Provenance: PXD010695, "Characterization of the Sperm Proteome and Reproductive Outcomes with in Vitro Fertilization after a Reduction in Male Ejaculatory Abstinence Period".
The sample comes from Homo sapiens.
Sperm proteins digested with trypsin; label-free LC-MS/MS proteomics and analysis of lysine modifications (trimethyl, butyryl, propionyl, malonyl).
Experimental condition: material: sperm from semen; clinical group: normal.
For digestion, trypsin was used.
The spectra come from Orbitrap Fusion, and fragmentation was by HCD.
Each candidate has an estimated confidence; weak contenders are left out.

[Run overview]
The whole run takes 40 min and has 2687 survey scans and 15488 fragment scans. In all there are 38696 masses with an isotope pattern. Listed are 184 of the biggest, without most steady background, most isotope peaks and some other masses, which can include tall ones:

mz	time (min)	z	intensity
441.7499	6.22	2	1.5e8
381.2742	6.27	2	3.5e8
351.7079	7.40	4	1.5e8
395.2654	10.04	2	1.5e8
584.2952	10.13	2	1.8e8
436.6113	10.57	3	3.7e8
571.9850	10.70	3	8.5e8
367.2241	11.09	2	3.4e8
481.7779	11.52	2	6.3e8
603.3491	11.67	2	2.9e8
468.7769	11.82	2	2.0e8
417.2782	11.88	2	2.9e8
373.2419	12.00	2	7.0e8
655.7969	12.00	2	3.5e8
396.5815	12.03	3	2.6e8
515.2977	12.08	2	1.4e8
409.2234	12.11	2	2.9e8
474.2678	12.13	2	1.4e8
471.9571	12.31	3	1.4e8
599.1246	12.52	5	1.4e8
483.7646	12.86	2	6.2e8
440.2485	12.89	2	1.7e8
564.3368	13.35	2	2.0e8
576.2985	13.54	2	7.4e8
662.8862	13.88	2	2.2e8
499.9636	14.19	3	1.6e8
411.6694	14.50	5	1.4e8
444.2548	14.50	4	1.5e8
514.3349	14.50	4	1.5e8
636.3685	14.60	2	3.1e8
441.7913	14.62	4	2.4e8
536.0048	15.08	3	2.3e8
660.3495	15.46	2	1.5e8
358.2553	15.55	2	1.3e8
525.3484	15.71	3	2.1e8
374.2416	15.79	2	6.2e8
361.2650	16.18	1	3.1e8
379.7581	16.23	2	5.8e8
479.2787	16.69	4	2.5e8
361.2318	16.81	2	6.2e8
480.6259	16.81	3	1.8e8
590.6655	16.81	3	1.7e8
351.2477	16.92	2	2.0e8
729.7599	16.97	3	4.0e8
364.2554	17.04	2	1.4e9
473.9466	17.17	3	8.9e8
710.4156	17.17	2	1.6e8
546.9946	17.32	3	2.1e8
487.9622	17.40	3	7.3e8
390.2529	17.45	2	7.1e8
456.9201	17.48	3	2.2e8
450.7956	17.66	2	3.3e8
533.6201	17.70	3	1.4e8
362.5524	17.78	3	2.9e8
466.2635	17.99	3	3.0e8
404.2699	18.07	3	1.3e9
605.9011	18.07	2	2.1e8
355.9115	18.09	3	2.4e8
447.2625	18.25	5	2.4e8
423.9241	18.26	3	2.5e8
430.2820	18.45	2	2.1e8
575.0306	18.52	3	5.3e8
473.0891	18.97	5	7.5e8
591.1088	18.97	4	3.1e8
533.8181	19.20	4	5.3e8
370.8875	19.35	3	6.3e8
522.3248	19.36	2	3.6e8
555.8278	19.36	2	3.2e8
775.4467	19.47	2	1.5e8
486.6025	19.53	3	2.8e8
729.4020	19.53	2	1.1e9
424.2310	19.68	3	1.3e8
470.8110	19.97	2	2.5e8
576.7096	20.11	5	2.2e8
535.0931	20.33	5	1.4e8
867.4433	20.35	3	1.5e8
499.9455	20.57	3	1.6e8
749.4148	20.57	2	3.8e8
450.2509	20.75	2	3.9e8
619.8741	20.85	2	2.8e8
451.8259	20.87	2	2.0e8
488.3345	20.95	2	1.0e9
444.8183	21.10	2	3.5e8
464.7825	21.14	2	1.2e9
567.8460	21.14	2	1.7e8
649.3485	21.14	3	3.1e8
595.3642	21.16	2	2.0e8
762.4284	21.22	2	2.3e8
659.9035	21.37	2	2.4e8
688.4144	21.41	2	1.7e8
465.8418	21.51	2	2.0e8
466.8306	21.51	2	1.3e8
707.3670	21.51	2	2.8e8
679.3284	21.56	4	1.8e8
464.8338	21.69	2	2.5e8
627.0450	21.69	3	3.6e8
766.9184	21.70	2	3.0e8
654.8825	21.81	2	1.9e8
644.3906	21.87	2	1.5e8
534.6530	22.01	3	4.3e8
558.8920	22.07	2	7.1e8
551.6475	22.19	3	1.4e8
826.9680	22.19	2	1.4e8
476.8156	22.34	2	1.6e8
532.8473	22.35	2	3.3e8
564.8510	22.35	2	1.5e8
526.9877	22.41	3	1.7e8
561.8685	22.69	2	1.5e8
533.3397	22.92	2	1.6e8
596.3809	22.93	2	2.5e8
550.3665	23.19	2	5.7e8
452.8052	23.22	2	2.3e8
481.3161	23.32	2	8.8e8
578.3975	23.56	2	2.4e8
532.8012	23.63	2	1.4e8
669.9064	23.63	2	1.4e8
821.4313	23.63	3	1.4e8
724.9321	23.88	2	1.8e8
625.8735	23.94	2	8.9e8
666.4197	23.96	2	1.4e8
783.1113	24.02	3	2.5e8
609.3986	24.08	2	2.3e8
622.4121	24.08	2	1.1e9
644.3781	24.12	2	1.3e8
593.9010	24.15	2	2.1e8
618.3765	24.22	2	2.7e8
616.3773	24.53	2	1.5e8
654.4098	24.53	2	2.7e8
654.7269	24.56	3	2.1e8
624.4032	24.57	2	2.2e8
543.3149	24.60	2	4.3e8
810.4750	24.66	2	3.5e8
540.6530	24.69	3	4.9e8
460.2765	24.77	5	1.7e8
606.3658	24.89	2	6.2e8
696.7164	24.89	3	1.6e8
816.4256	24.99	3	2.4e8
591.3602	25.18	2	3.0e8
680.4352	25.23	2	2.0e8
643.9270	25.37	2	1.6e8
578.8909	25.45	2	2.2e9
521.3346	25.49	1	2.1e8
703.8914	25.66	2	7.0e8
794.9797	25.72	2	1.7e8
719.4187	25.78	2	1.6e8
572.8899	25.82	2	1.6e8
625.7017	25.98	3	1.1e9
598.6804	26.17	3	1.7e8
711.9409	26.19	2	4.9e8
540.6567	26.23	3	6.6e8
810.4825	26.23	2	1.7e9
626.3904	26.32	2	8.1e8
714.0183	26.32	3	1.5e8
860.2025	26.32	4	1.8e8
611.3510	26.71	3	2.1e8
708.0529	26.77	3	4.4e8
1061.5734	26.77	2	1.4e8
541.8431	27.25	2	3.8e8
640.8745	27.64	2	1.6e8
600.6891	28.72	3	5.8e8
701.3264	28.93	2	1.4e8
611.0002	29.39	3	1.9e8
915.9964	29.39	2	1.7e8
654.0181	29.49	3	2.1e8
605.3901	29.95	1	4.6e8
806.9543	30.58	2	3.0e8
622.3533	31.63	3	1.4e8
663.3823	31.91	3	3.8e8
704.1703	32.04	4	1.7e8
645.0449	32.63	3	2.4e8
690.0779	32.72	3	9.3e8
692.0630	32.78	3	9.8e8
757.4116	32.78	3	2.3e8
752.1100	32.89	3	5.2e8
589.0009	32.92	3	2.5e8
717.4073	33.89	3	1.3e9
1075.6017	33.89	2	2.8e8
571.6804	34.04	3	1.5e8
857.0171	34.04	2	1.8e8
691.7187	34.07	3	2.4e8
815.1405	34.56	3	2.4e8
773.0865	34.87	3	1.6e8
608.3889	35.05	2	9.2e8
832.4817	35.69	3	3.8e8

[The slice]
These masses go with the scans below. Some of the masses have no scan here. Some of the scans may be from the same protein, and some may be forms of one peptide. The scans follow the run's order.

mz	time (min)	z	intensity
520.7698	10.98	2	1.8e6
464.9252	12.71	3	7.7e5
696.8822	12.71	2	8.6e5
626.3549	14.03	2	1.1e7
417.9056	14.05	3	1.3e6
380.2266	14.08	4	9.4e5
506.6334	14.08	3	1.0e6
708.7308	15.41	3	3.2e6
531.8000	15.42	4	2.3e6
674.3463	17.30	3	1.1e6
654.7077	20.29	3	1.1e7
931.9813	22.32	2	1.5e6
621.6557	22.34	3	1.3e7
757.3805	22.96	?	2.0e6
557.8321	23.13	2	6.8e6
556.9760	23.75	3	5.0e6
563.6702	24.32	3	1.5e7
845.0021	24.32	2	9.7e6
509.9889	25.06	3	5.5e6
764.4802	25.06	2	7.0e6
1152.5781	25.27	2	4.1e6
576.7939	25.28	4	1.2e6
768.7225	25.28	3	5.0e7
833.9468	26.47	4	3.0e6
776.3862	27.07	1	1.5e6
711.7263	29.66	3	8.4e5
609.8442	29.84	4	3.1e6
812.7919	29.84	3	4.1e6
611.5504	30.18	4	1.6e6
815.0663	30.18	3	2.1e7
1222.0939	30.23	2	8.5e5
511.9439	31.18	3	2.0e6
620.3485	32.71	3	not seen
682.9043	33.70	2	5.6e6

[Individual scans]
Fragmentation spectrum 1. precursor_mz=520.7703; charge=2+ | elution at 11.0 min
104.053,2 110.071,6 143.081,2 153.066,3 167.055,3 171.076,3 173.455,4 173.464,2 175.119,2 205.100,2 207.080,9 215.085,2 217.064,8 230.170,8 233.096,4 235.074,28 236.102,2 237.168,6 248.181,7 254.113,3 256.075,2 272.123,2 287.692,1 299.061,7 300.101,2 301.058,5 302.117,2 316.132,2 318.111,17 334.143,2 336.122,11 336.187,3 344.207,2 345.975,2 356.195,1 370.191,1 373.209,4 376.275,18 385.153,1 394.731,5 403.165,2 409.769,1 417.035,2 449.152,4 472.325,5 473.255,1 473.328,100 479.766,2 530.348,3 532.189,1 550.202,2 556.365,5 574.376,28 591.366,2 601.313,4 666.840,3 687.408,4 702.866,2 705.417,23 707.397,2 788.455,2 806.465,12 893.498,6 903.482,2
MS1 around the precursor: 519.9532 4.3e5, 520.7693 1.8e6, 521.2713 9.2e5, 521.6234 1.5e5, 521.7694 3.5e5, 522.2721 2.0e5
Match: M[+15.9949]STMTPK[+229.1629], 0.99
Source protein: Transmembrane emp24 domain-containing protein 2 (TMED2, Q15363)
What each peak is: 104.053 is imm(M), 171.076 is b2-CH4SO, 205.100 is int. TM-CO, 207.080 is a2, 215.085 is int. TM-H2O, 217.064 is b2-H2O, 230.170 is whole tag, 233.096 is int. TM, 235.074 is b2, 272.123 is b3-CH4SO, 316.132 is int. TMT-H2O, 318.111 is b3-H2O, 334.143 is int. TMT, 336.122 is b3, 344.207 is y4-H2O²⁺, 376.275 is y1, 394.731 is y5-H2O²⁺, 403.165 is b4-CH4SO, 449.152 is b4-H2O, 473.328 is y2, 550.202 is b5-H2O, 556.365 is y3-H2O, 574.376 is y3, 687.408 is y4-H2O, 705.417 is y4, 788.455 is y5-H2O, 806.465 is y5, 893.498 is y6

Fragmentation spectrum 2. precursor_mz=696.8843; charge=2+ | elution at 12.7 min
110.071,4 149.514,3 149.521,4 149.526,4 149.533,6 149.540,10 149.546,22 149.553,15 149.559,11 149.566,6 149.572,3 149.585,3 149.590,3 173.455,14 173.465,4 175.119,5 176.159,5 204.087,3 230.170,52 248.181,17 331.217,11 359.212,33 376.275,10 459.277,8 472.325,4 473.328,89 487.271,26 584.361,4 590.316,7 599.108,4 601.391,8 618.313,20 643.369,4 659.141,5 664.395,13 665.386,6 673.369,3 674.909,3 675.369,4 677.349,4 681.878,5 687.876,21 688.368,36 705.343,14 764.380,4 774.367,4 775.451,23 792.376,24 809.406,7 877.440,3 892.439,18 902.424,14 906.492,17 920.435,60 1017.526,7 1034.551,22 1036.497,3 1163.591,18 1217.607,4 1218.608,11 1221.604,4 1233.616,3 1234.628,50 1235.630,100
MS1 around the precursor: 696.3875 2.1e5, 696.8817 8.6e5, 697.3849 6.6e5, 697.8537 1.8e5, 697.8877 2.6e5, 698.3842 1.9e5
Match: [+229.1629]-EQMSSQPK[+229.1629], 0.99
Source protein: Anamorsin (CIAPIN1, Q6FI81)
What each peak is: 230.170 is whole tag, 331.217 is a1, 359.212 is b1, 376.275 is y1, 459.277 is a2, 473.328 is y2, 487.271 is b2, 584.361 is y3-NH3, 590.316 is a3, 601.391 is y3, 618.313 is b3, 677.349 is a4, 687.876 is prec-H2O²⁺, 688.368 is prec-NH3²⁺, 705.343 is b4, 764.380 is a5, 774.367 is b5-H2O, 775.451 is y5, 792.376 is b5, 892.439 is a6, 902.424 is b6-H2O, 906.492 is y6, 920.435 is b6, 1017.526 is y7-NH3, 1034.551 is y7

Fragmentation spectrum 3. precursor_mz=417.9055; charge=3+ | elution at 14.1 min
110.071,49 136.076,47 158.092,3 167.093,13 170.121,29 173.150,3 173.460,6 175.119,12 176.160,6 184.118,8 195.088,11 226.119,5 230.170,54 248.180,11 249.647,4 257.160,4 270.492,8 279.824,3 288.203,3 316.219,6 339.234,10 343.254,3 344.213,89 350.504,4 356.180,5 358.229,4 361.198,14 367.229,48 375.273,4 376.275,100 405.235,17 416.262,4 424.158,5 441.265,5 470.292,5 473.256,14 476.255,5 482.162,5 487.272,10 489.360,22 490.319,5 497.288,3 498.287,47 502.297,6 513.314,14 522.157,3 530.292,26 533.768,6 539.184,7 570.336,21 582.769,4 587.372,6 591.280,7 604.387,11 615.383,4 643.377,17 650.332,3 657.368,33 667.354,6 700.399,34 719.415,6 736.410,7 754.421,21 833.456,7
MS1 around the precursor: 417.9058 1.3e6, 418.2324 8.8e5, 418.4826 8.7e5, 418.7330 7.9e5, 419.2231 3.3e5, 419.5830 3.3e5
Match: [+229.1629]-NPGPSGPQLR, 0.99
Source protein: Syntaxin-12 (STX12, Q86Y82)
What each peak is: 158.092 is y1-NH3, 175.119 is y1, 230.170 is whole tag, 257.160 is y4²⁺, 288.203 is y2, 316.219 is a1, 344.213 is b1, 416.262 is y3, 441.265 is b2, 470.292 is a3, 498.287 is b3, 513.314 is y4, 570.336 is y5, 657.368 is y6, 736.410 is y7-H2O, 754.421 is y7
Further peaks fit a co-eluting peptide: [+229.1629]-HYLGHNDDIK[+229.1629] (4+), giving 376.275 is y1, 489.360 is y2, 530.292 is b2, 604.387 is y3, 643.377 is b3, 700.399 is b4, 719.415 is y4, 833.456 is y5

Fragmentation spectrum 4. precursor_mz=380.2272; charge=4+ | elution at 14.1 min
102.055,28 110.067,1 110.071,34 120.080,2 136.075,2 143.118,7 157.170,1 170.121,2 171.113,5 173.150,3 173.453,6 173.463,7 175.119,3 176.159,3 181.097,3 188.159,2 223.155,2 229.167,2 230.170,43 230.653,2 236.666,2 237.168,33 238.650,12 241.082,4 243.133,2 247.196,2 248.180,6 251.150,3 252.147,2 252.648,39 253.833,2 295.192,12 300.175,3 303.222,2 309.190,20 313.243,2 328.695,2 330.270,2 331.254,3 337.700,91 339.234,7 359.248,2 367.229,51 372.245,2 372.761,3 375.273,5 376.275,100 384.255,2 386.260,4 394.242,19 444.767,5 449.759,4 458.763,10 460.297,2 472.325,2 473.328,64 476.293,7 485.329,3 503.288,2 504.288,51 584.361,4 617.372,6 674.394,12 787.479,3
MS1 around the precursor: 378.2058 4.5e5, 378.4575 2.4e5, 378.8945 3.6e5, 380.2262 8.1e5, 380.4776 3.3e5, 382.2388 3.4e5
Match: [+229.1629]-HHLGLEEPK[+229.1629], 0.99
Source protein: Insulin-like growth factor-binding protein 2 (IGFBP2, P18065)
What each peak is: 102.055 is imm(E), 110.071 is imm(H), 143.118 is int. LG-CO, 171.113 is int. LG, 223.155 is int. HL-CO, 230.170 is whole tag, 237.168 is y2²⁺, 243.133 is int. LE, 251.150 is int. HL, 252.648 is b2²⁺, 309.190 is b3²⁺, 328.695 is b4-H2O²⁺, 337.700 is b4²⁺, 339.234 is a1, 359.248 is y1-NH3, 367.229 is b1, 376.275 is y1, 394.242 is b5²⁺, 449.759 is b6-H2O²⁺, 458.763 is b6²⁺, 473.328 is y2, 476.293 is a2, 504.288 is b2, 584.361 is y3-H2O, 617.372 is b3, 674.394 is b4, 787.479 is b5

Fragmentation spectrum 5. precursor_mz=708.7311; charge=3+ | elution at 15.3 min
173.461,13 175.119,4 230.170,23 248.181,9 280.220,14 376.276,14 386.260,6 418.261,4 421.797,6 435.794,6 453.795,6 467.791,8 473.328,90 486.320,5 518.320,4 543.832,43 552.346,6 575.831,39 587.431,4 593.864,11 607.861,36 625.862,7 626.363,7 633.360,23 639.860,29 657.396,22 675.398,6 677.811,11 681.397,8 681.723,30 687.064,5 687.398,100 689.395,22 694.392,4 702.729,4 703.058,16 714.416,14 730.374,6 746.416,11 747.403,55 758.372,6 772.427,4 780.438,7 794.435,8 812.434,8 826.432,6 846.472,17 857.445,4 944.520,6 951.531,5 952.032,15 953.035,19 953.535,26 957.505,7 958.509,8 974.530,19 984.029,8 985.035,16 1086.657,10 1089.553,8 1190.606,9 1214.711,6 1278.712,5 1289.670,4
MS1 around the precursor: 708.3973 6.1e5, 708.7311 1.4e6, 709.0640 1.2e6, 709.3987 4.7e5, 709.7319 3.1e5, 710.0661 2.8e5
Match: [+229.1629]-K[+229.1629]M[+15.9949]TVTDQVNC[+57.0215]PK[+229.1629], 0.99
Source protein: Apolipoprotein D (APOD, P05090)
What each peak is: 230.170 is whole tag, 376.276 is y1, 418.261 is b3²⁺, 467.791 is b4²⁺, 473.328 is y2, 518.320 is b5²⁺, 575.831 is b6²⁺, 587.431 is b1, 633.360 is y3, 639.860 is b7²⁺, 687.398 is prec-CH4SO³⁺, 689.395 is b8²⁺, 702.729 is prec-H2O³⁺, 703.058 is prec-NH3³⁺, 730.374 is y4-NH3, 746.416 is b9²⁺, 747.403 is y4, 826.432 is b10²⁺, 846.472 is y5, 957.505 is y6-NH3, 958.509 is y6-NH3 13C, 974.530 is y6, 1086.657 is b6-CH4SO, 1089.553 is y7, 1190.606 is y8, 1214.711 is b7-CH4SO, 1278.712 is b7, 1289.670 is y9

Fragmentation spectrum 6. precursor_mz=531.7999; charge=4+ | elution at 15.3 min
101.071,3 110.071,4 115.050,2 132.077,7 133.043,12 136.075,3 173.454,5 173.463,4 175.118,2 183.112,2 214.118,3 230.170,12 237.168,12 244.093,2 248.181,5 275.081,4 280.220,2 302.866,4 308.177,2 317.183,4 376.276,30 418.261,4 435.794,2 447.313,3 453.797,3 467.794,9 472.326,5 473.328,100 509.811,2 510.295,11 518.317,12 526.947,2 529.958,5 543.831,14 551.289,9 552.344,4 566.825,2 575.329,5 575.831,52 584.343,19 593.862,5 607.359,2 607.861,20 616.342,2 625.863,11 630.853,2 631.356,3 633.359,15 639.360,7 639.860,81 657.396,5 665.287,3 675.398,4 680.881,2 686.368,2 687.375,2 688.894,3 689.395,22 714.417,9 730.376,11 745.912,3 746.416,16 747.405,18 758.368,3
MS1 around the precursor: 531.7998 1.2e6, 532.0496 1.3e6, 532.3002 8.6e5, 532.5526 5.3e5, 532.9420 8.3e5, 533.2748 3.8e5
Same neutral mass as scan 5, at another charge and at about the same time. Recurring here: scan 5's b6²⁺, b7²⁺, b8²⁺, b9²⁺, y1, y2, y3 and y4.
Match: [+229.1629]-K[+229.1629]M[+15.9949]TVTDQVNC[+57.0215]PK[+229.1629], 0.99
Source protein: Apolipoprotein D (APOD, P05090)
What each peak is: 101.071 is imm(Q), 133.043 is imm(C(cam)), 214.118 is int. VN, 230.170 is whole tag, 237.168 is y2²⁺, 244.093 is int. DQ, 275.081 is int. NC[+57.0215], 317.183 is y3²⁺, 376.276 is y1, 418.261 is b3²⁺, 467.794 is b4²⁺, 473.328 is y2, 518.317 is b5²⁺, 566.825 is b6-H2O²⁺, 575.831 is b6²⁺, 630.853 is b7-H2O²⁺, 631.356 is b7-H2O²⁺ 13C, 633.359 is y3, 639.860 is b7²⁺, 680.881 is b8-NH3²⁺, 689.395 is b8²⁺, 730.376 is y4-NH3, 746.416 is b9²⁺, 747.405 is y4

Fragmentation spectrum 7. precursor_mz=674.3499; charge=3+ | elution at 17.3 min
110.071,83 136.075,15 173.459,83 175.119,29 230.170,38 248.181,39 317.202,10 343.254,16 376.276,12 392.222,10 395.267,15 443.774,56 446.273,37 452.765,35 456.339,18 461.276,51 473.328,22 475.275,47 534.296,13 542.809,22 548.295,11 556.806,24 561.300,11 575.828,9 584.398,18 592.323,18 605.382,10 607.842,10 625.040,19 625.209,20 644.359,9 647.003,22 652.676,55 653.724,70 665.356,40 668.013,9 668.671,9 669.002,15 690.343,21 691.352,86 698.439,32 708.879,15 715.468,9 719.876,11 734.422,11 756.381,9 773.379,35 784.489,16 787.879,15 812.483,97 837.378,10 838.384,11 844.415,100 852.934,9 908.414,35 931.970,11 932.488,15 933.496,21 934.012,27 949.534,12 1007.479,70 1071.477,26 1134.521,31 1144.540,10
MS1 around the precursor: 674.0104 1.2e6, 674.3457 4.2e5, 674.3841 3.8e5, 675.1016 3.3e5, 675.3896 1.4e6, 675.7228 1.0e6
Match: no confident match

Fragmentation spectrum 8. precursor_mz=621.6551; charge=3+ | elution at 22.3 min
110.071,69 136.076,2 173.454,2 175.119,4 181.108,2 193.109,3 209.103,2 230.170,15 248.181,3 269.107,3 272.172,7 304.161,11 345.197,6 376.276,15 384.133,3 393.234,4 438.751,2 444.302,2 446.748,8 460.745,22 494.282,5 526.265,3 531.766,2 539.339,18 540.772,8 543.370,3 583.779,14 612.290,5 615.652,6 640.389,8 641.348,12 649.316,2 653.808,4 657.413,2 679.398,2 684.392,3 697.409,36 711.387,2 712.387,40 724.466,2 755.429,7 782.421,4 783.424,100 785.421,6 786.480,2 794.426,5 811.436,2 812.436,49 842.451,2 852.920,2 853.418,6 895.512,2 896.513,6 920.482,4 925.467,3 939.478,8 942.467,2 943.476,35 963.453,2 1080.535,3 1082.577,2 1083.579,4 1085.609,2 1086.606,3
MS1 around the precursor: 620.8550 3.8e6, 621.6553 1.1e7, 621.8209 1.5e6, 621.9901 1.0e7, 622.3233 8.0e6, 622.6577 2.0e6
Match: [+229.1629]-YTFAAHMDGTYK[+229.1629], 0.99
Source protein: Transmembrane emp24 domain-containing protein 2 (TMED2, Q15363)
What each peak is: 110.071 is imm(H), 136.076 is imm(Y), 181.108 is int. AH-CO, 209.103 is int. AH, 230.170 is whole tag, 269.107 is int. HM, 376.276 is y1, 384.133 is int. HMD, 393.234 is b1, 460.745 is b6²⁺, 494.282 is b2, 526.265 is b7²⁺, 531.766 is y7-H2O²⁺, 539.339 is y2, 540.772 is y7²⁺, 583.779 is b8²⁺, 612.290 is b9²⁺, 615.652 is prec-H2O³⁺, 640.389 is y3, 641.348 is b3, 653.808 is b10-H2O²⁺, 679.398 is y4-H2O, 684.392 is a4, 697.409 is y4, 712.387 is b4, 755.429 is a5, 783.424 is b5, 794.426 is y5-H2O, 812.436 is y5, 920.482 is b6, 925.467 is y6-H2O, 943.476 is y6, 1080.535 is y7

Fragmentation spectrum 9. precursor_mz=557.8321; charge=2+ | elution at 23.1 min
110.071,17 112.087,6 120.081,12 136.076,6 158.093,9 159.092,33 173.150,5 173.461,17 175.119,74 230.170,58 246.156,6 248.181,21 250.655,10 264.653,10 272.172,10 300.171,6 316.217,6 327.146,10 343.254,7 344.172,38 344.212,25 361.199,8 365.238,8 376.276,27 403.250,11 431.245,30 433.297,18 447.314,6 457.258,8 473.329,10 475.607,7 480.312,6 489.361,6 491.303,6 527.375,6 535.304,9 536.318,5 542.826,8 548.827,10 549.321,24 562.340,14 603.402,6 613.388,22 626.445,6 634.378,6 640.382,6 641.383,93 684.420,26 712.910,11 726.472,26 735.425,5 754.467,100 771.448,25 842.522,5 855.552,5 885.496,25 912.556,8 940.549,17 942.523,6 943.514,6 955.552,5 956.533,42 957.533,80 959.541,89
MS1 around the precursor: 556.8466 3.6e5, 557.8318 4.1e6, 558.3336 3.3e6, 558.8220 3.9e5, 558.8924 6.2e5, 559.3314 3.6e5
Match: [+229.1629]-NSPIIWR, 0.98
Source protein: Putative malate dehydrogenase 1B (MDH1B, Q5I0G3)
What each peak is: 112.087 is imm(R-NH3), 158.093 is y1-NH3, 159.092 is imm(W), 175.119 is y1, 230.170 is whole tag, 300.171 is int. IW, 316.217 is a1, 344.172 is y2-NH3, 344.212 is b1, 361.199 is y2, 403.250 is a2, 431.245 is b2, 457.258 is y3-NH3, 548.827 is prec-H2O²⁺, 549.321 is prec-NH3²⁺, 613.388 is a4, 641.383 is b4, 684.420 is y5, 726.472 is a5, 754.467 is b5, 771.448 is y6, 912.556 is a6, 940.549 is b6

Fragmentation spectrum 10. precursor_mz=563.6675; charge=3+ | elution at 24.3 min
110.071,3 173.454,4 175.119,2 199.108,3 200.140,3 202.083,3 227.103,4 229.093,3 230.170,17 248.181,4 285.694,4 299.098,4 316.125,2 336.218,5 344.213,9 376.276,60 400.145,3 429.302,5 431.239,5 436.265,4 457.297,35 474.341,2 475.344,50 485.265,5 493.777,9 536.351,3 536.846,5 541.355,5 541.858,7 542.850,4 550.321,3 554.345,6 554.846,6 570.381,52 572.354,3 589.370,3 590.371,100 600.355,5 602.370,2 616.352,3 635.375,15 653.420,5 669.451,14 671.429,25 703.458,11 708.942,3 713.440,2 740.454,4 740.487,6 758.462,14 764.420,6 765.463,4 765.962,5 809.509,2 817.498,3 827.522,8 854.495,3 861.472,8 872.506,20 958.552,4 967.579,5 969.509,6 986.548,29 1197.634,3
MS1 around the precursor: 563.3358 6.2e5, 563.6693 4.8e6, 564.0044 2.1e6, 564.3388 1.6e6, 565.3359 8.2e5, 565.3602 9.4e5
Match: [+229.1629]-NILTSNNIDVK[+229.1629], 0.90
Source protein: Apolipoprotein D (APOD, P05090)
What each peak is: 202.083 is int. SN, 229.093 is int. NN, 230.170 is whole tag, 316.125 is int. SNN, 344.213 is b1, 376.276 is y1, 429.302 is a2, 457.297 is b2, 475.344 is y2, 570.381 is b3, 590.371 is y3, 653.420 is b4-H2O, 671.429 is b4, 703.458 is y4, 740.454 is b5-H2O, 758.462 is b5, 817.498 is y5, 854.495 is b6-H2O, 872.506 is b6, 958.552 is a7, 986.548 is b7, 1197.634 is b9-NH3

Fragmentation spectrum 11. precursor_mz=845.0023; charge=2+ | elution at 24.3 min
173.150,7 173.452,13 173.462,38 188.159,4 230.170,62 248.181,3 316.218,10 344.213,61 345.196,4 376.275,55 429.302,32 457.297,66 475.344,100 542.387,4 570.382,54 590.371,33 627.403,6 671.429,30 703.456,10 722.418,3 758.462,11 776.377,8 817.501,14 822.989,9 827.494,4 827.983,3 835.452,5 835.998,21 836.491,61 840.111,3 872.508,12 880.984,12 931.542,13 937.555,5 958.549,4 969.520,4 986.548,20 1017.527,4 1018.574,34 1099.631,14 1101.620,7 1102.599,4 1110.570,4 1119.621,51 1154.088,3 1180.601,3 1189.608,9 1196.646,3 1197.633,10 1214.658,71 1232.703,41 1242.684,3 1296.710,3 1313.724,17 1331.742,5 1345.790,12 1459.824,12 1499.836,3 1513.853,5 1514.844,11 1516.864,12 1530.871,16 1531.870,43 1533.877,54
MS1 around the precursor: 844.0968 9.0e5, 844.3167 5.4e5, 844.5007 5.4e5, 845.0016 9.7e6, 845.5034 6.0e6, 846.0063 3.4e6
The same neutral mass as scan 10, in a different charge state and at about the same time. The peaks in common include scan 10's b5, b6, b7, y1, y2, y3, y4 and y5.
Match: [+229.1629]-NILTSNNIDVK[+229.1629], 0.99
Source protein: Apolipoprotein D (APOD, P05090)
What each peak is: 230.170 is whole tag, 316.218 is a1, 344.213 is b1, 376.275 is y1, 429.302 is a2, 457.297 is b2, 475.344 is y2, 542.387 is a3, 570.382 is b3, 590.371 is y3, 671.429 is b4, 703.456 is y4, 758.462 is b5, 817.501 is y5, 835.998 is prec-H2O²⁺, 836.491 is prec-NH3²⁺, 872.508 is b6, 931.542 is y6, 958.549 is a7, 969.520 is b7-NH3, 986.548 is b7, 1018.574 is y7, 1099.631 is b8, 1101.620 is y8-H2O, 1102.599 is y8-NH3, 1119.621 is y8, 1196.646 is b9-H2O, 1197.633 is b9-NH3, 1214.658 is b9, 1232.703 is y9, 1296.710 is b10-NH3, 1313.724 is b10, 1345.790 is y10

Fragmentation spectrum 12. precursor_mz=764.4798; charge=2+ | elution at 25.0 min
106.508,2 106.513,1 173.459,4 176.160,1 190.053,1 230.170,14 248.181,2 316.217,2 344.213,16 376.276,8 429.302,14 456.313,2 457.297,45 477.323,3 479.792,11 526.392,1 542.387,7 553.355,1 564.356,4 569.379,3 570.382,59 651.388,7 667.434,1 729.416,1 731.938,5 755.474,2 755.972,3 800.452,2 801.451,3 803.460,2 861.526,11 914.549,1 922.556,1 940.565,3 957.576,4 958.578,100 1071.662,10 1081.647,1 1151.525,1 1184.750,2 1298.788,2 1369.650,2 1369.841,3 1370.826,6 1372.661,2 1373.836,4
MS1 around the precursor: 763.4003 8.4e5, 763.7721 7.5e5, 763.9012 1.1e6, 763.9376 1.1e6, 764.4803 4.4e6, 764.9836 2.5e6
Match: [+229.1629]-NIIPPLSSTK[+229.1629], 0.99
Source protein: ATP-dependent (S)-NAD(P)H-hydrate dehydratase (NAXD, Q8IW45)
What each peak is: 230.170 is whole tag, 316.217 is a1, 344.213 is b1, 376.276 is y1, 429.302 is a2, 457.297 is b2, 477.323 is y2, 479.792 is y7²⁺, 542.387 is a3, 553.355 is b3-NH3, 564.356 is y3, 570.382 is b3, 651.388 is y4, 667.434 is b4, 755.474 is prec-H2O²⁺, 755.972 is prec-NH3²⁺, 861.526 is y6, 940.565 is y7-H2O, 958.578 is y7, 1071.662 is y8, 1184.750 is y9

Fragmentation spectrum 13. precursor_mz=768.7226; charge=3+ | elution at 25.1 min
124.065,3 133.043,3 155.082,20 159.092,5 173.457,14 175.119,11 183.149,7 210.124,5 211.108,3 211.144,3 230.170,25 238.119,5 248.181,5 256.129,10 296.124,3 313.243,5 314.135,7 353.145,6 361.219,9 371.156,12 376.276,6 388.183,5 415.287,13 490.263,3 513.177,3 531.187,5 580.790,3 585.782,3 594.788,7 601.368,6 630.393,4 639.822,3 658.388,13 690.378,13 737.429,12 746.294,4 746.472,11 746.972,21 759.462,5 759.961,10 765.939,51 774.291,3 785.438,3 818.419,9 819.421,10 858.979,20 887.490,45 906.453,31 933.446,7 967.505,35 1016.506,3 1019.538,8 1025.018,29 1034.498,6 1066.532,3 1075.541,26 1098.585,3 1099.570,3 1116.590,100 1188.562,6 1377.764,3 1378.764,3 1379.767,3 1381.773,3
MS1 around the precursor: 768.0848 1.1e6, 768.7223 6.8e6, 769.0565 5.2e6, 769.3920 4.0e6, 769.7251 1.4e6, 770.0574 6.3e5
Match: GPTDC[+57.0215]GWGK[+229.1629]PISESLESVR, 0.99
Source protein: Sperm acrosome membrane-associated protein 1 (SPACA1, Q9HBV2)
What each peak is: 133.043 is imm(C(cam)), 155.082 is b2, 159.092 is imm(W), 175.119 is y1, 183.149 is int. PI-CO, 211.144 is int. PI, 230.170 is whole tag, 238.119 is b3-H2O, 256.129 is b3, 296.124 is int. PTD-H2O, 314.135 is int. PTD, 353.145 is b4-H2O, 361.219 is y3, 371.156 is b4, 415.287 is int. GK[+229.1629], 490.263 is y4, 513.177 is b5-H2O, 531.187 is b5, 585.782 is b9-H2O²⁺, 594.788 is b9²⁺, 601.368 is int. WGK[+229.1629], 658.388 is int. GWGK[+229.1629], 690.378 is y6, 737.429 is y11²⁺, 746.294 is a7, 765.939 is y12²⁺, 774.291 is b7, 819.421 is y7, 858.979 is y13²⁺, 887.490 is y14²⁺, 906.453 is y8, 967.505 is y15²⁺, 1016.506 is y16-NH3²⁺, 1019.538 is y9, 1025.018 is y16²⁺, 1066.532 is y17-H2O²⁺, 1075.541 is y17²⁺, 1098.585 is y10-H2O, 1099.570 is y10-NH3, 1116.590 is y10, 1188.562 is b9

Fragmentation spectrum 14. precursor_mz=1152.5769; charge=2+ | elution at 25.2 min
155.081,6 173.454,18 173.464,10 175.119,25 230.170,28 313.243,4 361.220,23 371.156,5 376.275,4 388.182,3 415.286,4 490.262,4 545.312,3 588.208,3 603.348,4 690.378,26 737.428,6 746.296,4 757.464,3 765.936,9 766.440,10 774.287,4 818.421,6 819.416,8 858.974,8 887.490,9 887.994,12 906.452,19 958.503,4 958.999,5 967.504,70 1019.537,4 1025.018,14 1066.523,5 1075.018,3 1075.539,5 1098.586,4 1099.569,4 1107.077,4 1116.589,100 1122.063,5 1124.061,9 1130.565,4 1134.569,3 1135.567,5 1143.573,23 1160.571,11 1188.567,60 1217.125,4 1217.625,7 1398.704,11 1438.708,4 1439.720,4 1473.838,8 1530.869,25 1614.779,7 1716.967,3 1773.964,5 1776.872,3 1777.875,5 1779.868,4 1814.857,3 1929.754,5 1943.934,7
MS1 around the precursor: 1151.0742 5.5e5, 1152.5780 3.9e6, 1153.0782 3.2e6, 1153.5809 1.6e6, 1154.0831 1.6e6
Same neutral mass as scan 13, in a different charge state and at about the same time. Shared peaks include that scan's y10, y11²⁺, y12²⁺, y13²⁺, y14²⁺, y15²⁺, y16²⁺ and y17²⁺.
Match: GPTDC[+57.0215]GWGK[+229.1629]PISESLESVR, 0.99
Source protein: Sperm acrosome membrane-associated protein 1 (SPACA1, Q9HBV2)
What each peak is: 155.081 is b2, 175.119 is y1, 230.170 is whole tag, 361.220 is y3, 371.156 is b4, 415.286 is int. GK[+229.1629], 490.262 is y4, 588.208 is b6, 603.348 is y5, 690.378 is y6, 737.428 is y11²⁺, 746.296 is a7, 765.936 is y12²⁺, 766.440 is y12²⁺ 13C, 774.287 is b7, 819.416 is y7, 858.974 is y13²⁺, 887.490 is y14²⁺, 887.994 is y14²⁺ 13C, 906.452 is y8, 958.503 is y15-H2O²⁺, 958.999 is y15-NH3²⁺, 967.504 is y15²⁺, 1019.537 is y9, 1025.018 is y16²⁺, 1075.539 is y17²⁺, 1098.586 is y10-H2O, 1099.569 is y10-NH3, 1116.589 is y10, 1124.061 is y18²⁺, 1143.573 is prec-H2O²⁺, 1160.571 is a9, 1188.567 is b9, 1398.704 is b11, 1473.838 is y11, 1530.869 is y12, 1614.779 is b13, 1773.964 is y14, 1943.934 is b16

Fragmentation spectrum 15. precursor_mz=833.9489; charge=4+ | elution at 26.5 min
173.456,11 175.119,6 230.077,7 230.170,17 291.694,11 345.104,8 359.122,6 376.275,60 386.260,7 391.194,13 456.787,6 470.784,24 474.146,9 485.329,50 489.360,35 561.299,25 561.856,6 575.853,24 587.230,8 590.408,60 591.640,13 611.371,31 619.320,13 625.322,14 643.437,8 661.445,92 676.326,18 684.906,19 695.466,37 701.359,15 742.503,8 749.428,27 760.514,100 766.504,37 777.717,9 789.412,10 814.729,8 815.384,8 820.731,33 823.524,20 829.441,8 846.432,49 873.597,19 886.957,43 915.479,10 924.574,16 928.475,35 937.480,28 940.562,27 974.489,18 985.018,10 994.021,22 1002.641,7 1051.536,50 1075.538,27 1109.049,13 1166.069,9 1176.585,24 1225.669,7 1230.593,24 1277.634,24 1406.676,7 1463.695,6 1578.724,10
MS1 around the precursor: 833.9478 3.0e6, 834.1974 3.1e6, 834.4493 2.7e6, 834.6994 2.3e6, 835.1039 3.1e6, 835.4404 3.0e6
Match: [+229.1629]-K[+229.1629]ESHPLAFEC[+57.0215]DTLDN[+0.9840]NEIVATIK[+229.1629], 0.85 or [+229.1629]-K[+229.1629]ESHPLAFEC[+57.0215]DTLDNN[+0.9840]EIVATIK[+229.1629], 0.10
The fragments leave the site open.
Source protein: Sperm acrosome membrane-associated protein 1 (SPACA1, Q9HBV2)
What each peak is (first sequence): 230.077 is int. N[+0.9840]N, 230.170 is whole tag, 345.104 is int. DN[+0.9840]N, 359.122 is int. N[+0.9840]NE, 376.275 is y1, 470.784 is b4²⁺, 474.146 is int. DN[+0.9840]NE, 489.360 is y2, 575.853 is b6²⁺, 590.408 is y3, 591.640 is b11³⁺, 611.371 is b7²⁺, 625.322 is b12³⁺, 643.437 is y4-H2O, 661.445 is y4, 684.906 is b8²⁺, 701.359 is b14³⁺, 742.503 is y5-H2O, 749.428 is b9²⁺, 760.514 is y5, 777.717 is b16³⁺, 820.731 is b17³⁺, 829.441 is b10²⁺, 873.597 is y6, 886.957 is b11²⁺, 928.475 is b12-H2O²⁺, 937.480 is b12²⁺, 940.562 is b4, 985.018 is b13-H2O²⁺, 994.021 is b13²⁺, 1002.641 is y7, 1051.536 is b14²⁺, 1109.049 is b15²⁺, 1166.069 is b16²⁺, 1230.593 is b17²⁺

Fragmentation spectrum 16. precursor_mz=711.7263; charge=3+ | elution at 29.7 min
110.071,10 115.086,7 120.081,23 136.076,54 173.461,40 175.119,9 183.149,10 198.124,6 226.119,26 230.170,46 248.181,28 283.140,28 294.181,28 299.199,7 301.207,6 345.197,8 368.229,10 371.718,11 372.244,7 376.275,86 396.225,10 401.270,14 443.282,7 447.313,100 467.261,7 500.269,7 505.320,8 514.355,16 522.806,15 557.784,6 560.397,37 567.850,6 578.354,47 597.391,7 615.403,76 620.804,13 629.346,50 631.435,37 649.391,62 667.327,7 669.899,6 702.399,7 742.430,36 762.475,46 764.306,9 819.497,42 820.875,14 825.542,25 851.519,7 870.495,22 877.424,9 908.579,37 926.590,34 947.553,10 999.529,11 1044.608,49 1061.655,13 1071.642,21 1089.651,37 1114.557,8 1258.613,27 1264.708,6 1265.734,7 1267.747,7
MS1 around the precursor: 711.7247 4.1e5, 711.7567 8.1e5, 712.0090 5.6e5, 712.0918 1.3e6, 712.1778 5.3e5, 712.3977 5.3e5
Match: [+229.1629]-AAAGELQEDSGLMALAK[+229.1629], 0.99
Source protein: EF-hand domain-containing protein D1 (EFHD1, Q9BUP0)
What each peak is: 230.170 is whole tag, 301.207 is b1, 372.244 is b2, 376.275 is y1, 443.282 is b3, 447.313 is y2, 560.397 is y3, 629.346 is b5, 631.435 is y4, 742.430 is b6, 762.475 is y5, 870.495 is b7, 999.529 is b8, 1114.557 is b9, 1258.613 is b11

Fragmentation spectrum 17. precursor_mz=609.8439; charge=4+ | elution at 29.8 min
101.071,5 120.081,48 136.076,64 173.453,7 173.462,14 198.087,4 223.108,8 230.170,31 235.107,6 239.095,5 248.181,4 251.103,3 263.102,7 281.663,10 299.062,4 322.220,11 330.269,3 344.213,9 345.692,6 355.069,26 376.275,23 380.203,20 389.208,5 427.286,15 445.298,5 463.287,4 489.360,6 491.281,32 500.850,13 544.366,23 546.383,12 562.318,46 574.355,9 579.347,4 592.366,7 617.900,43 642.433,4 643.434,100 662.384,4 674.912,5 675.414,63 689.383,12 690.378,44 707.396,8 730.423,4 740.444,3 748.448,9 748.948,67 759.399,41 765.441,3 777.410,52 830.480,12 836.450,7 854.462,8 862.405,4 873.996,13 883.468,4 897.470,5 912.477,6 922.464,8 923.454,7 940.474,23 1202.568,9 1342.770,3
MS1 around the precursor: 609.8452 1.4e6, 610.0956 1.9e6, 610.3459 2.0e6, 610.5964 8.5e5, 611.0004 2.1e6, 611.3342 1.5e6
Match: [+229.1629]-NFAQSYFDFSK[+229.1629]PGIK[+229.1629], 0.99
Source protein: Spermatogenesis-associated protein 32 (SPATA32, Q96LK8)
What each peak is: 101.071 is imm(Q), 120.081 is imm(F), 136.076 is imm(Y), 223.108 is int. SY-CO, 230.170 is whole tag, 235.107 is int. FS, 251.103 is int. SY, 263.102 is int. FD, 322.220 is y4²⁺, 344.213 is b1, 376.275 is y1, 427.286 is int. SK[+229.1629]-H2O, 445.298 is int. SK[+229.1629], 463.287 is a2, 489.360 is y2, 491.281 is b2, 500.850 is y5²⁺, 544.366 is y6²⁺, 546.383 is y3, 562.318 is b3, 574.355 is int. FSK[+229.1629]-H2O, 592.366 is int. FSK[+229.1629], 617.900 is y7²⁺, 643.434 is y4, 662.384 is a4, 675.414 is y8²⁺, 690.378 is b4, 707.396 is int. DFSK[+229.1629], 748.948 is y9²⁺, 759.399 is b5-H2O, 777.410 is b5, 830.480 is y10²⁺, 873.996 is y11²⁺, 897.470 is b11²⁺, 912.477 is a6, 922.464 is b6-H2O, 923.454 is b6-NH3, 940.474 is b6, 1202.568 is b8

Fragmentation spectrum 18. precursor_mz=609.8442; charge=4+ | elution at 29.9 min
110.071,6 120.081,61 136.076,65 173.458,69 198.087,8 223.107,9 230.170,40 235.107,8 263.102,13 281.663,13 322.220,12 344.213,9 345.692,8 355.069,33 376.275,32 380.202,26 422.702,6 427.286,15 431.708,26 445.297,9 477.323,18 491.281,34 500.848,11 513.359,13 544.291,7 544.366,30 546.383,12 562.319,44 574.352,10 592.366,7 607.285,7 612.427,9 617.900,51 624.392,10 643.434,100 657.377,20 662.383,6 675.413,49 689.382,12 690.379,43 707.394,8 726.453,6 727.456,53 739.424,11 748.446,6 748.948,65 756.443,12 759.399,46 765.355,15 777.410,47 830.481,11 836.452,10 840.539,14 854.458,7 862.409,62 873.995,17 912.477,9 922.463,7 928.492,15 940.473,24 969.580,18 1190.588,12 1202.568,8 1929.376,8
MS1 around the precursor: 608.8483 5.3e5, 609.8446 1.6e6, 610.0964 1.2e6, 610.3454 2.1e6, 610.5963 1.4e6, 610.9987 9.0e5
The same precursor as scan 17 and at about the same time. Recurring here: scan 17's y4²⁺, y5²⁺, y6²⁺, y7²⁺, y8²⁺, y9²⁺, y10²⁺ and y11²⁺.
Match: [+229.1629]-NFAQSYFDFSK[+229.1629]PGIK[+229.1629], 0.99
Source protein: Spermatogenesis-associated protein 32 (SPATA32, Q96LK8)
What each peak is: 120.081 is imm(F), 136.076 is imm(Y), 230.170 is whole tag, 235.107 is int. FS, 263.102 is int. FD, 322.220 is y4²⁺, 344.213 is b1, 376.275 is y1, 427.286 is int. SK[+229.1629]-H2O, 445.297 is int. SK[+229.1629], 491.281 is b2, 500.848 is y5²⁺, 544.366 is y6²⁺, 546.383 is y3, 562.319 is b3, 574.352 is int. FSK[+229.1629]-H2O, 592.366 is int. FSK[+229.1629], 617.900 is y7²⁺, 643.434 is y4, 662.383 is a4, 675.413 is y8²⁺, 690.379 is b4, 707.394 is int. DFSK[+229.1629], 748.948 is y9²⁺, 759.399 is b5-H2O, 777.410 is b5, 830.481 is y10²⁺, 873.995 is y11²⁺, 912.477 is a6, 922.463 is b6-H2O, 940.473 is b6, 1202.568 is b8

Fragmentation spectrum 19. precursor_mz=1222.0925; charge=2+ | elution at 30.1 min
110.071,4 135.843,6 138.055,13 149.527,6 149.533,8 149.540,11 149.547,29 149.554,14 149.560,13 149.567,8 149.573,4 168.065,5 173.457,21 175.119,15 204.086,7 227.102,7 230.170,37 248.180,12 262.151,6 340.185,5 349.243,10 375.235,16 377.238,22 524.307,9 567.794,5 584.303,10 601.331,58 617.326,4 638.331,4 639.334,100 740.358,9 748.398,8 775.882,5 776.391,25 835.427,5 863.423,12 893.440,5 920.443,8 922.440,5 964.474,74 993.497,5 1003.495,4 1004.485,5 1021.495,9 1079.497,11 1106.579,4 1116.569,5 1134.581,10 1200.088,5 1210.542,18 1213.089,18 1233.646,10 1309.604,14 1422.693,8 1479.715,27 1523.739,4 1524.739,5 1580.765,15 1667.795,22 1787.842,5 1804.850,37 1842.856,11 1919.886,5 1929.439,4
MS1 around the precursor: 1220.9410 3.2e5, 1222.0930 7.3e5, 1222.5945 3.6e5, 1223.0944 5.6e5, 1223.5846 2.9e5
Match: [+229.1629]-FFDHSGTLVMDAYEPEISR, 0.99
Source protein: Signal peptidase complex subunit 2 (SPCS2, Q15005)
What each peak is: 110.071 is imm(H), 175.119 is y1, 227.102 is int. EP, 230.170 is whole tag, 262.151 is y2, 340.185 is int. PEI, 349.243 is a1, 375.235 is y3, 377.238 is b1, 524.307 is b2, 584.303 is y5-NH3, 601.331 is y5, 617.326 is b9²⁺, 639.334 is b3, 740.358 is b11²⁺, 748.398 is a4, 775.882 is b12²⁺, 776.391 is b4, 835.427 is a5, 863.423 is b5, 893.440 is y7, 920.443 is b6, 964.474 is y8, 993.497 is a7, 1021.495 is b7, 1079.497 is y9, 1106.579 is a8, 1116.569 is b8-H2O, 1134.581 is b8, 1210.542 is y10, 1213.089 is prec-H2O²⁺, 1233.646 is b9, 1309.604 is y11, 1422.693 is y12, 1479.715 is b11, 1523.739 is y13, 1524.739 is y13 13C, 1580.765 is y14, 1667.795 is y15, 1804.850 is y16, 1842.856 is b14, 1919.886 is y17

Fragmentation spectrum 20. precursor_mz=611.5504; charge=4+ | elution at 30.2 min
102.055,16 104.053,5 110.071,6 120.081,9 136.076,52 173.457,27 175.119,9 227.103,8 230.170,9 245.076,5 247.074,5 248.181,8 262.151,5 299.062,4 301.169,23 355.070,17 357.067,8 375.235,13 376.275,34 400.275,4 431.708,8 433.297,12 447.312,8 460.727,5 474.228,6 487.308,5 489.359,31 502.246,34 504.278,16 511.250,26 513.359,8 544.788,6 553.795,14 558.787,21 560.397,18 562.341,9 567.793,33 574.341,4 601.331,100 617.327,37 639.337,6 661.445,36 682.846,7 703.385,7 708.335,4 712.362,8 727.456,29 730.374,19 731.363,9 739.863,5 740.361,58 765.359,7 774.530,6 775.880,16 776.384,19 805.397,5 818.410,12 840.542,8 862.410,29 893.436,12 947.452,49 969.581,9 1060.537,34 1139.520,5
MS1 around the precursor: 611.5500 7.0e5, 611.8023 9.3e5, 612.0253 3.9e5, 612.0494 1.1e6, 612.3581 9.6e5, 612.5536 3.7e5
Same neutral mass as scan 19, in a different charge state and at about the same time. Shared peaks include scan 19's b9²⁺, b11²⁺, b12²⁺, y1, y2, y3, y5 and y7.
Match: [+229.1629]-FFDHSGTLVMDAYEPEISR, 0.99
Source protein: Signal peptidase complex subunit 2 (SPCS2, Q15005)
What each peak is: 102.055 is imm(E), 104.053 is imm(M), 110.071 is imm(H), 120.081 is imm(F), 136.076 is imm(Y), 175.119 is y1, 227.103 is int. EP, 230.170 is whole tag, 247.074 is int. MD, 262.151 is y2, 301.169 is y5²⁺, 375.235 is y3, 460.727 is b6²⁺, 474.228 is y8-NH3²⁺, 502.246 is b7-H2O²⁺, 504.278 is y4, 511.250 is b7²⁺, 558.787 is b8-H2O²⁺, 567.793 is b8²⁺, 601.331 is y5, 617.327 is b9²⁺, 639.337 is b3, 682.846 is b10²⁺, 712.362 is y6-H2O, 730.374 is y6, 740.361 is b11²⁺, 775.880 is b12²⁺, 776.384 is b12²⁺ 13C, 893.436 is y7, 947.452 is y8-NH3

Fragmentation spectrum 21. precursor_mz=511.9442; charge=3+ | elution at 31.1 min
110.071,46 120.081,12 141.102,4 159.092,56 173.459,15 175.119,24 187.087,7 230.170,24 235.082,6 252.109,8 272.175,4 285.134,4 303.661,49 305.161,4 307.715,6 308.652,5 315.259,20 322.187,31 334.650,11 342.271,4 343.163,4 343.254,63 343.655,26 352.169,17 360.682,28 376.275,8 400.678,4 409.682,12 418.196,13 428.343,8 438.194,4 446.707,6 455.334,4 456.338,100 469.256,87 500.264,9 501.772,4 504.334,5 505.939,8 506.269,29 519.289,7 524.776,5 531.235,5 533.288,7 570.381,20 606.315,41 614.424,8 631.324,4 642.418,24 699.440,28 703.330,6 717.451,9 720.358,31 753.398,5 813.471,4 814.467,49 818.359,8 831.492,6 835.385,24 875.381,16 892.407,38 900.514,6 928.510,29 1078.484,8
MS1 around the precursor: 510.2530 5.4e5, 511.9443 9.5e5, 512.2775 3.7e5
Match: [+229.1629]-ILWGN[+0.9840]NHFFR, 0.99
Source protein: Kinesin-like protein KIF13B (KIF13B, Q9NQT8) (or a close relative)
What each peak is: 110.071 is imm(H), 120.081 is imm(F), 159.092 is imm(W), 175.119 is y1, 230.170 is whole tag, 252.109 is int. NH, 285.134 is int. HF, 303.661 is y4²⁺, 305.161 is y2-NH3, 315.259 is a1, 322.187 is y2, 343.254 is b1, 352.169 is y5-NH3²⁺, 360.682 is y5²⁺, 409.682 is y6-NH3²⁺, 418.196 is y6²⁺, 428.343 is a2, 438.194 is y7-NH3²⁺, 446.707 is y7²⁺, 456.338 is b2, 469.256 is y3, 505.939 is prec-H2O³⁺, 506.269 is prec-NH3³⁺, 524.776 is b7-NH3²⁺, 531.235 is y8-NH3²⁺, 533.288 is b7²⁺, 606.315 is y4, 614.424 is a3, 642.418 is b3, 699.440 is b4, 703.330 is y5-NH3, 720.358 is y5, 814.467 is b5, 818.359 is y6-NH3, 835.385 is y6, 875.381 is y7-NH3, 892.407 is y7, 900.514 is a6, 928.510 is b6, 1078.484 is y8

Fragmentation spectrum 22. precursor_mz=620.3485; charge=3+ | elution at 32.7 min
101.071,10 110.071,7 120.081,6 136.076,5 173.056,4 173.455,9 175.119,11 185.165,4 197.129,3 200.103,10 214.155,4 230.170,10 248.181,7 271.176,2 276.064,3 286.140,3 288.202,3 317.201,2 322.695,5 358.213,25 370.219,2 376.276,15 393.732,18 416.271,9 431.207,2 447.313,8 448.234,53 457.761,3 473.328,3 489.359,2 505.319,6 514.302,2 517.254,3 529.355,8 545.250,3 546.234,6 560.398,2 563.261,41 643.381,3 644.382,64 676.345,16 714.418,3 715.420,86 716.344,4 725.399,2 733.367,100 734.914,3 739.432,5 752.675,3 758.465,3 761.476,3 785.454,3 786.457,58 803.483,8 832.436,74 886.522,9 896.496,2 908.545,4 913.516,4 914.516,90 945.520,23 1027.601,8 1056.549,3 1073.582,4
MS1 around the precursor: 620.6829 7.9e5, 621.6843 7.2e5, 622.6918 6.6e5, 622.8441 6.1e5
Match: [+229.1629]-SVLDAAQIVGLN[+0.9840]C[+57.0215]LR, 0.99
Source protein: Heat shock protein 105 kDa (HSPH1, Q92598)
What each peak is: 101.071 is imm(Q), 175.119 is y1, 200.103 is int. AQ, 230.170 is whole tag, 271.176 is y2-NH3, 276.064 is int. N[+0.9840]C[+57.0215], 286.140 is int. GLN[+0.9840], 288.202 is y2, 317.201 is b1, 416.271 is b2, 431.207 is y3-NH3, 448.234 is y3, 529.355 is b3, 545.250 is y4-H2O, 546.234 is y4-NH3, 563.261 is y4, 644.382 is b4, 676.345 is y5, 715.420 is b5, 716.344 is y6-NH3, 733.367 is y6, 758.465 is a6, 786.457 is b6, 832.436 is y7, 886.522 is a7, 896.496 is b7-H2O, 914.516 is b7, 945.520 is y8, 1027.601 is b8, 1056.549 is y9-NH3, 1073.582 is y9

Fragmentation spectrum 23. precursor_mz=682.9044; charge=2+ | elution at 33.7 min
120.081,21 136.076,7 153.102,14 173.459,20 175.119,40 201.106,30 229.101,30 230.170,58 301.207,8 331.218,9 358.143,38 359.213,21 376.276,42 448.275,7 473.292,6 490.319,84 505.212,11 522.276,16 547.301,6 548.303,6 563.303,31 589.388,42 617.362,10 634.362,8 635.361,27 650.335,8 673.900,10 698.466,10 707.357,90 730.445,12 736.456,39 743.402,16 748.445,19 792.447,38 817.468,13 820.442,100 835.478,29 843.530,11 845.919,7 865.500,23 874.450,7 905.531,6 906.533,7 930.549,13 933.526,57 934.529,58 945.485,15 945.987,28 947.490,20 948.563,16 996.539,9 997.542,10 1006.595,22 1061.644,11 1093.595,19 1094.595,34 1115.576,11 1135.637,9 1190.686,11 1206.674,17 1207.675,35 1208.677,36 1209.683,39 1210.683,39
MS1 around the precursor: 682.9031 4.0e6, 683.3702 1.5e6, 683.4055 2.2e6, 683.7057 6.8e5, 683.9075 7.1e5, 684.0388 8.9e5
Match: [+229.1629]-EYLISLLER, 0.99
Source protein: EF-hand calcium-binding domain-containing protein 10 (EFCAB10, A6NFE3)
What each peak is: 136.076 is imm(Y), 175.119 is y1, 230.170 is whole tag, 331.218 is a1, 359.213 is b1, 522.276 is b2, 617.362 is y5, 635.361 is b3, 673.900 is prec-H2O²⁺, 730.445 is y6, 748.445 is b4, 817.468 is b5-H2O, 835.478 is b5, 843.530 is y7, 930.549 is b6-H2O, 948.563 is b6, 1006.595 is y8, 1061.644 is b7, 1190.686 is b8

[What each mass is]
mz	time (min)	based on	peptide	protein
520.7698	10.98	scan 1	M[+15.9949]STMTPK[+229.1629]	TMED2
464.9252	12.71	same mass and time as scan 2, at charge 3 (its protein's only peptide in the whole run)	[+229.1629]-EQMSSQPK[+229.1629]	CIAPIN1 (rests on one peptide)
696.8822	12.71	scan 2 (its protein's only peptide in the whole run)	[+229.1629]-EQMSSQPK[+229.1629]	CIAPIN1 (rests on one peptide)
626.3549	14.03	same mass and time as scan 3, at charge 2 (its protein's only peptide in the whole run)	[+229.1629]-NPGPSGPQLR	STX12 (rests on one peptide)
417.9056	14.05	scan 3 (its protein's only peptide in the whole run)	[+229.1629]-NPGPSGPQLR	STX12 (rests on one peptide)
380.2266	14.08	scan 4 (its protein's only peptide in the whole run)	[+229.1629]-HHLGLEEPK[+229.1629]	IGFBP2 (rests on one peptide)
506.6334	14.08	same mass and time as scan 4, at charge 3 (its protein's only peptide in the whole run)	[+229.1629]-HHLGLEEPK[+229.1629]	IGFBP2 (rests on one peptide)
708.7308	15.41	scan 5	[+229.1629]-K[+229.1629]M[+15.9949]TVTDQVNC[+57.0215]PK[+229.1629]	APOD
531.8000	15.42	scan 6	[+229.1629]-K[+229.1629]M[+15.9949]TVTDQVNC[+57.0215]PK[+229.1629]	APOD
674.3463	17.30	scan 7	unknown	-
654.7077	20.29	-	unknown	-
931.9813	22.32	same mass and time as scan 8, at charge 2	[+229.1629]-YTFAAHMDGTYK[+229.1629]	TMED2
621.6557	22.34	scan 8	[+229.1629]-YTFAAHMDGTYK[+229.1629]	TMED2
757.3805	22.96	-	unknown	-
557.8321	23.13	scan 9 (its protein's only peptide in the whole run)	[+229.1629]-NSPIIWR	MDH1B (rests on one peptide)
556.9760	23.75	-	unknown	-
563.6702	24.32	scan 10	[+229.1629]-NILTSNNIDVK[+229.1629]	APOD
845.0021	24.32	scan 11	[+229.1629]-NILTSNNIDVK[+229.1629]	APOD
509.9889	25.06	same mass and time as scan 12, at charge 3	[+229.1629]-NIIPPLSSTK[+229.1629]	NAXD
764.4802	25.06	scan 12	[+229.1629]-NIIPPLSSTK[+229.1629]	NAXD
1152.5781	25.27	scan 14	GPTDC[+57.0215]GWGK[+229.1629]PISESLESVR	SPACA1
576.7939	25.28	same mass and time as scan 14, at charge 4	GPTDC[+57.0215]GWGK[+229.1629]PISESLESVR	SPACA1
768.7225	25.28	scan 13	GPTDC[+57.0215]GWGK[+229.1629]PISESLESVR	SPACA1
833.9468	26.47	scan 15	[+229.1629]-K[+229.1629]ESHPLAFEC[+57.0215]DTLDN[+0.9840]NEIVATIK[+229.1629] (site uncertain)	SPACA1
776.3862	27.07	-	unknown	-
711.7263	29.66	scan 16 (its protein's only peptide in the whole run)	[+229.1629]-AAAGELQEDSGLMALAK[+229.1629]	EFHD1 (rests on one peptide)
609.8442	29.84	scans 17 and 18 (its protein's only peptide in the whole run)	[+229.1629]-NFAQSYFDFSK[+229.1629]PGIK[+229.1629]	SPATA32 (rests on one peptide)
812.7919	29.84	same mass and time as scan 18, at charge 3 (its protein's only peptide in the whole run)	[+229.1629]-NFAQSYFDFSK[+229.1629]PGIK[+229.1629]	SPATA32 (rests on one peptide)
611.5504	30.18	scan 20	[+229.1629]-FFDHSGTLVMDAYEPEISR	SPCS2
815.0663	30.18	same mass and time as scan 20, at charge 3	[+229.1629]-FFDHSGTLVMDAYEPEISR	SPCS2
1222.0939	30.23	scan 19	[+229.1629]-FFDHSGTLVMDAYEPEISR	SPCS2
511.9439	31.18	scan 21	[+229.1629]-ILWGN[+0.9840]NHFFR	KIF13B (or a close relative)
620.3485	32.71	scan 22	[+229.1629]-SVLDAAQIVGLN[+0.9840]C[+57.0215]LR	HSPH1
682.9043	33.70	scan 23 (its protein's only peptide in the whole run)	[+229.1629]-EYLISLLER	EFCAB10 (rests on one peptide)

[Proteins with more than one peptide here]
- Scans 1 and 8: 2 peptides of Transmembrane emp24 domain-containing protein 2 (TMED2, Q15363). These scans cover residues 80-91 and 98-104 of its 201 residues.
- Scans 5, 6, 10 and 11: 2 peptides of Apolipoprotein D (APOD, P05090). These scans cover residues 165-187 of its 189 residues.
- Scans 13, 14 and 15: 2 peptides of Sperm acrosome membrane-associated protein 1 (SPACA1, Q9HBV2). These scans cover residues 117-135 and 174-196 of its 294 residues.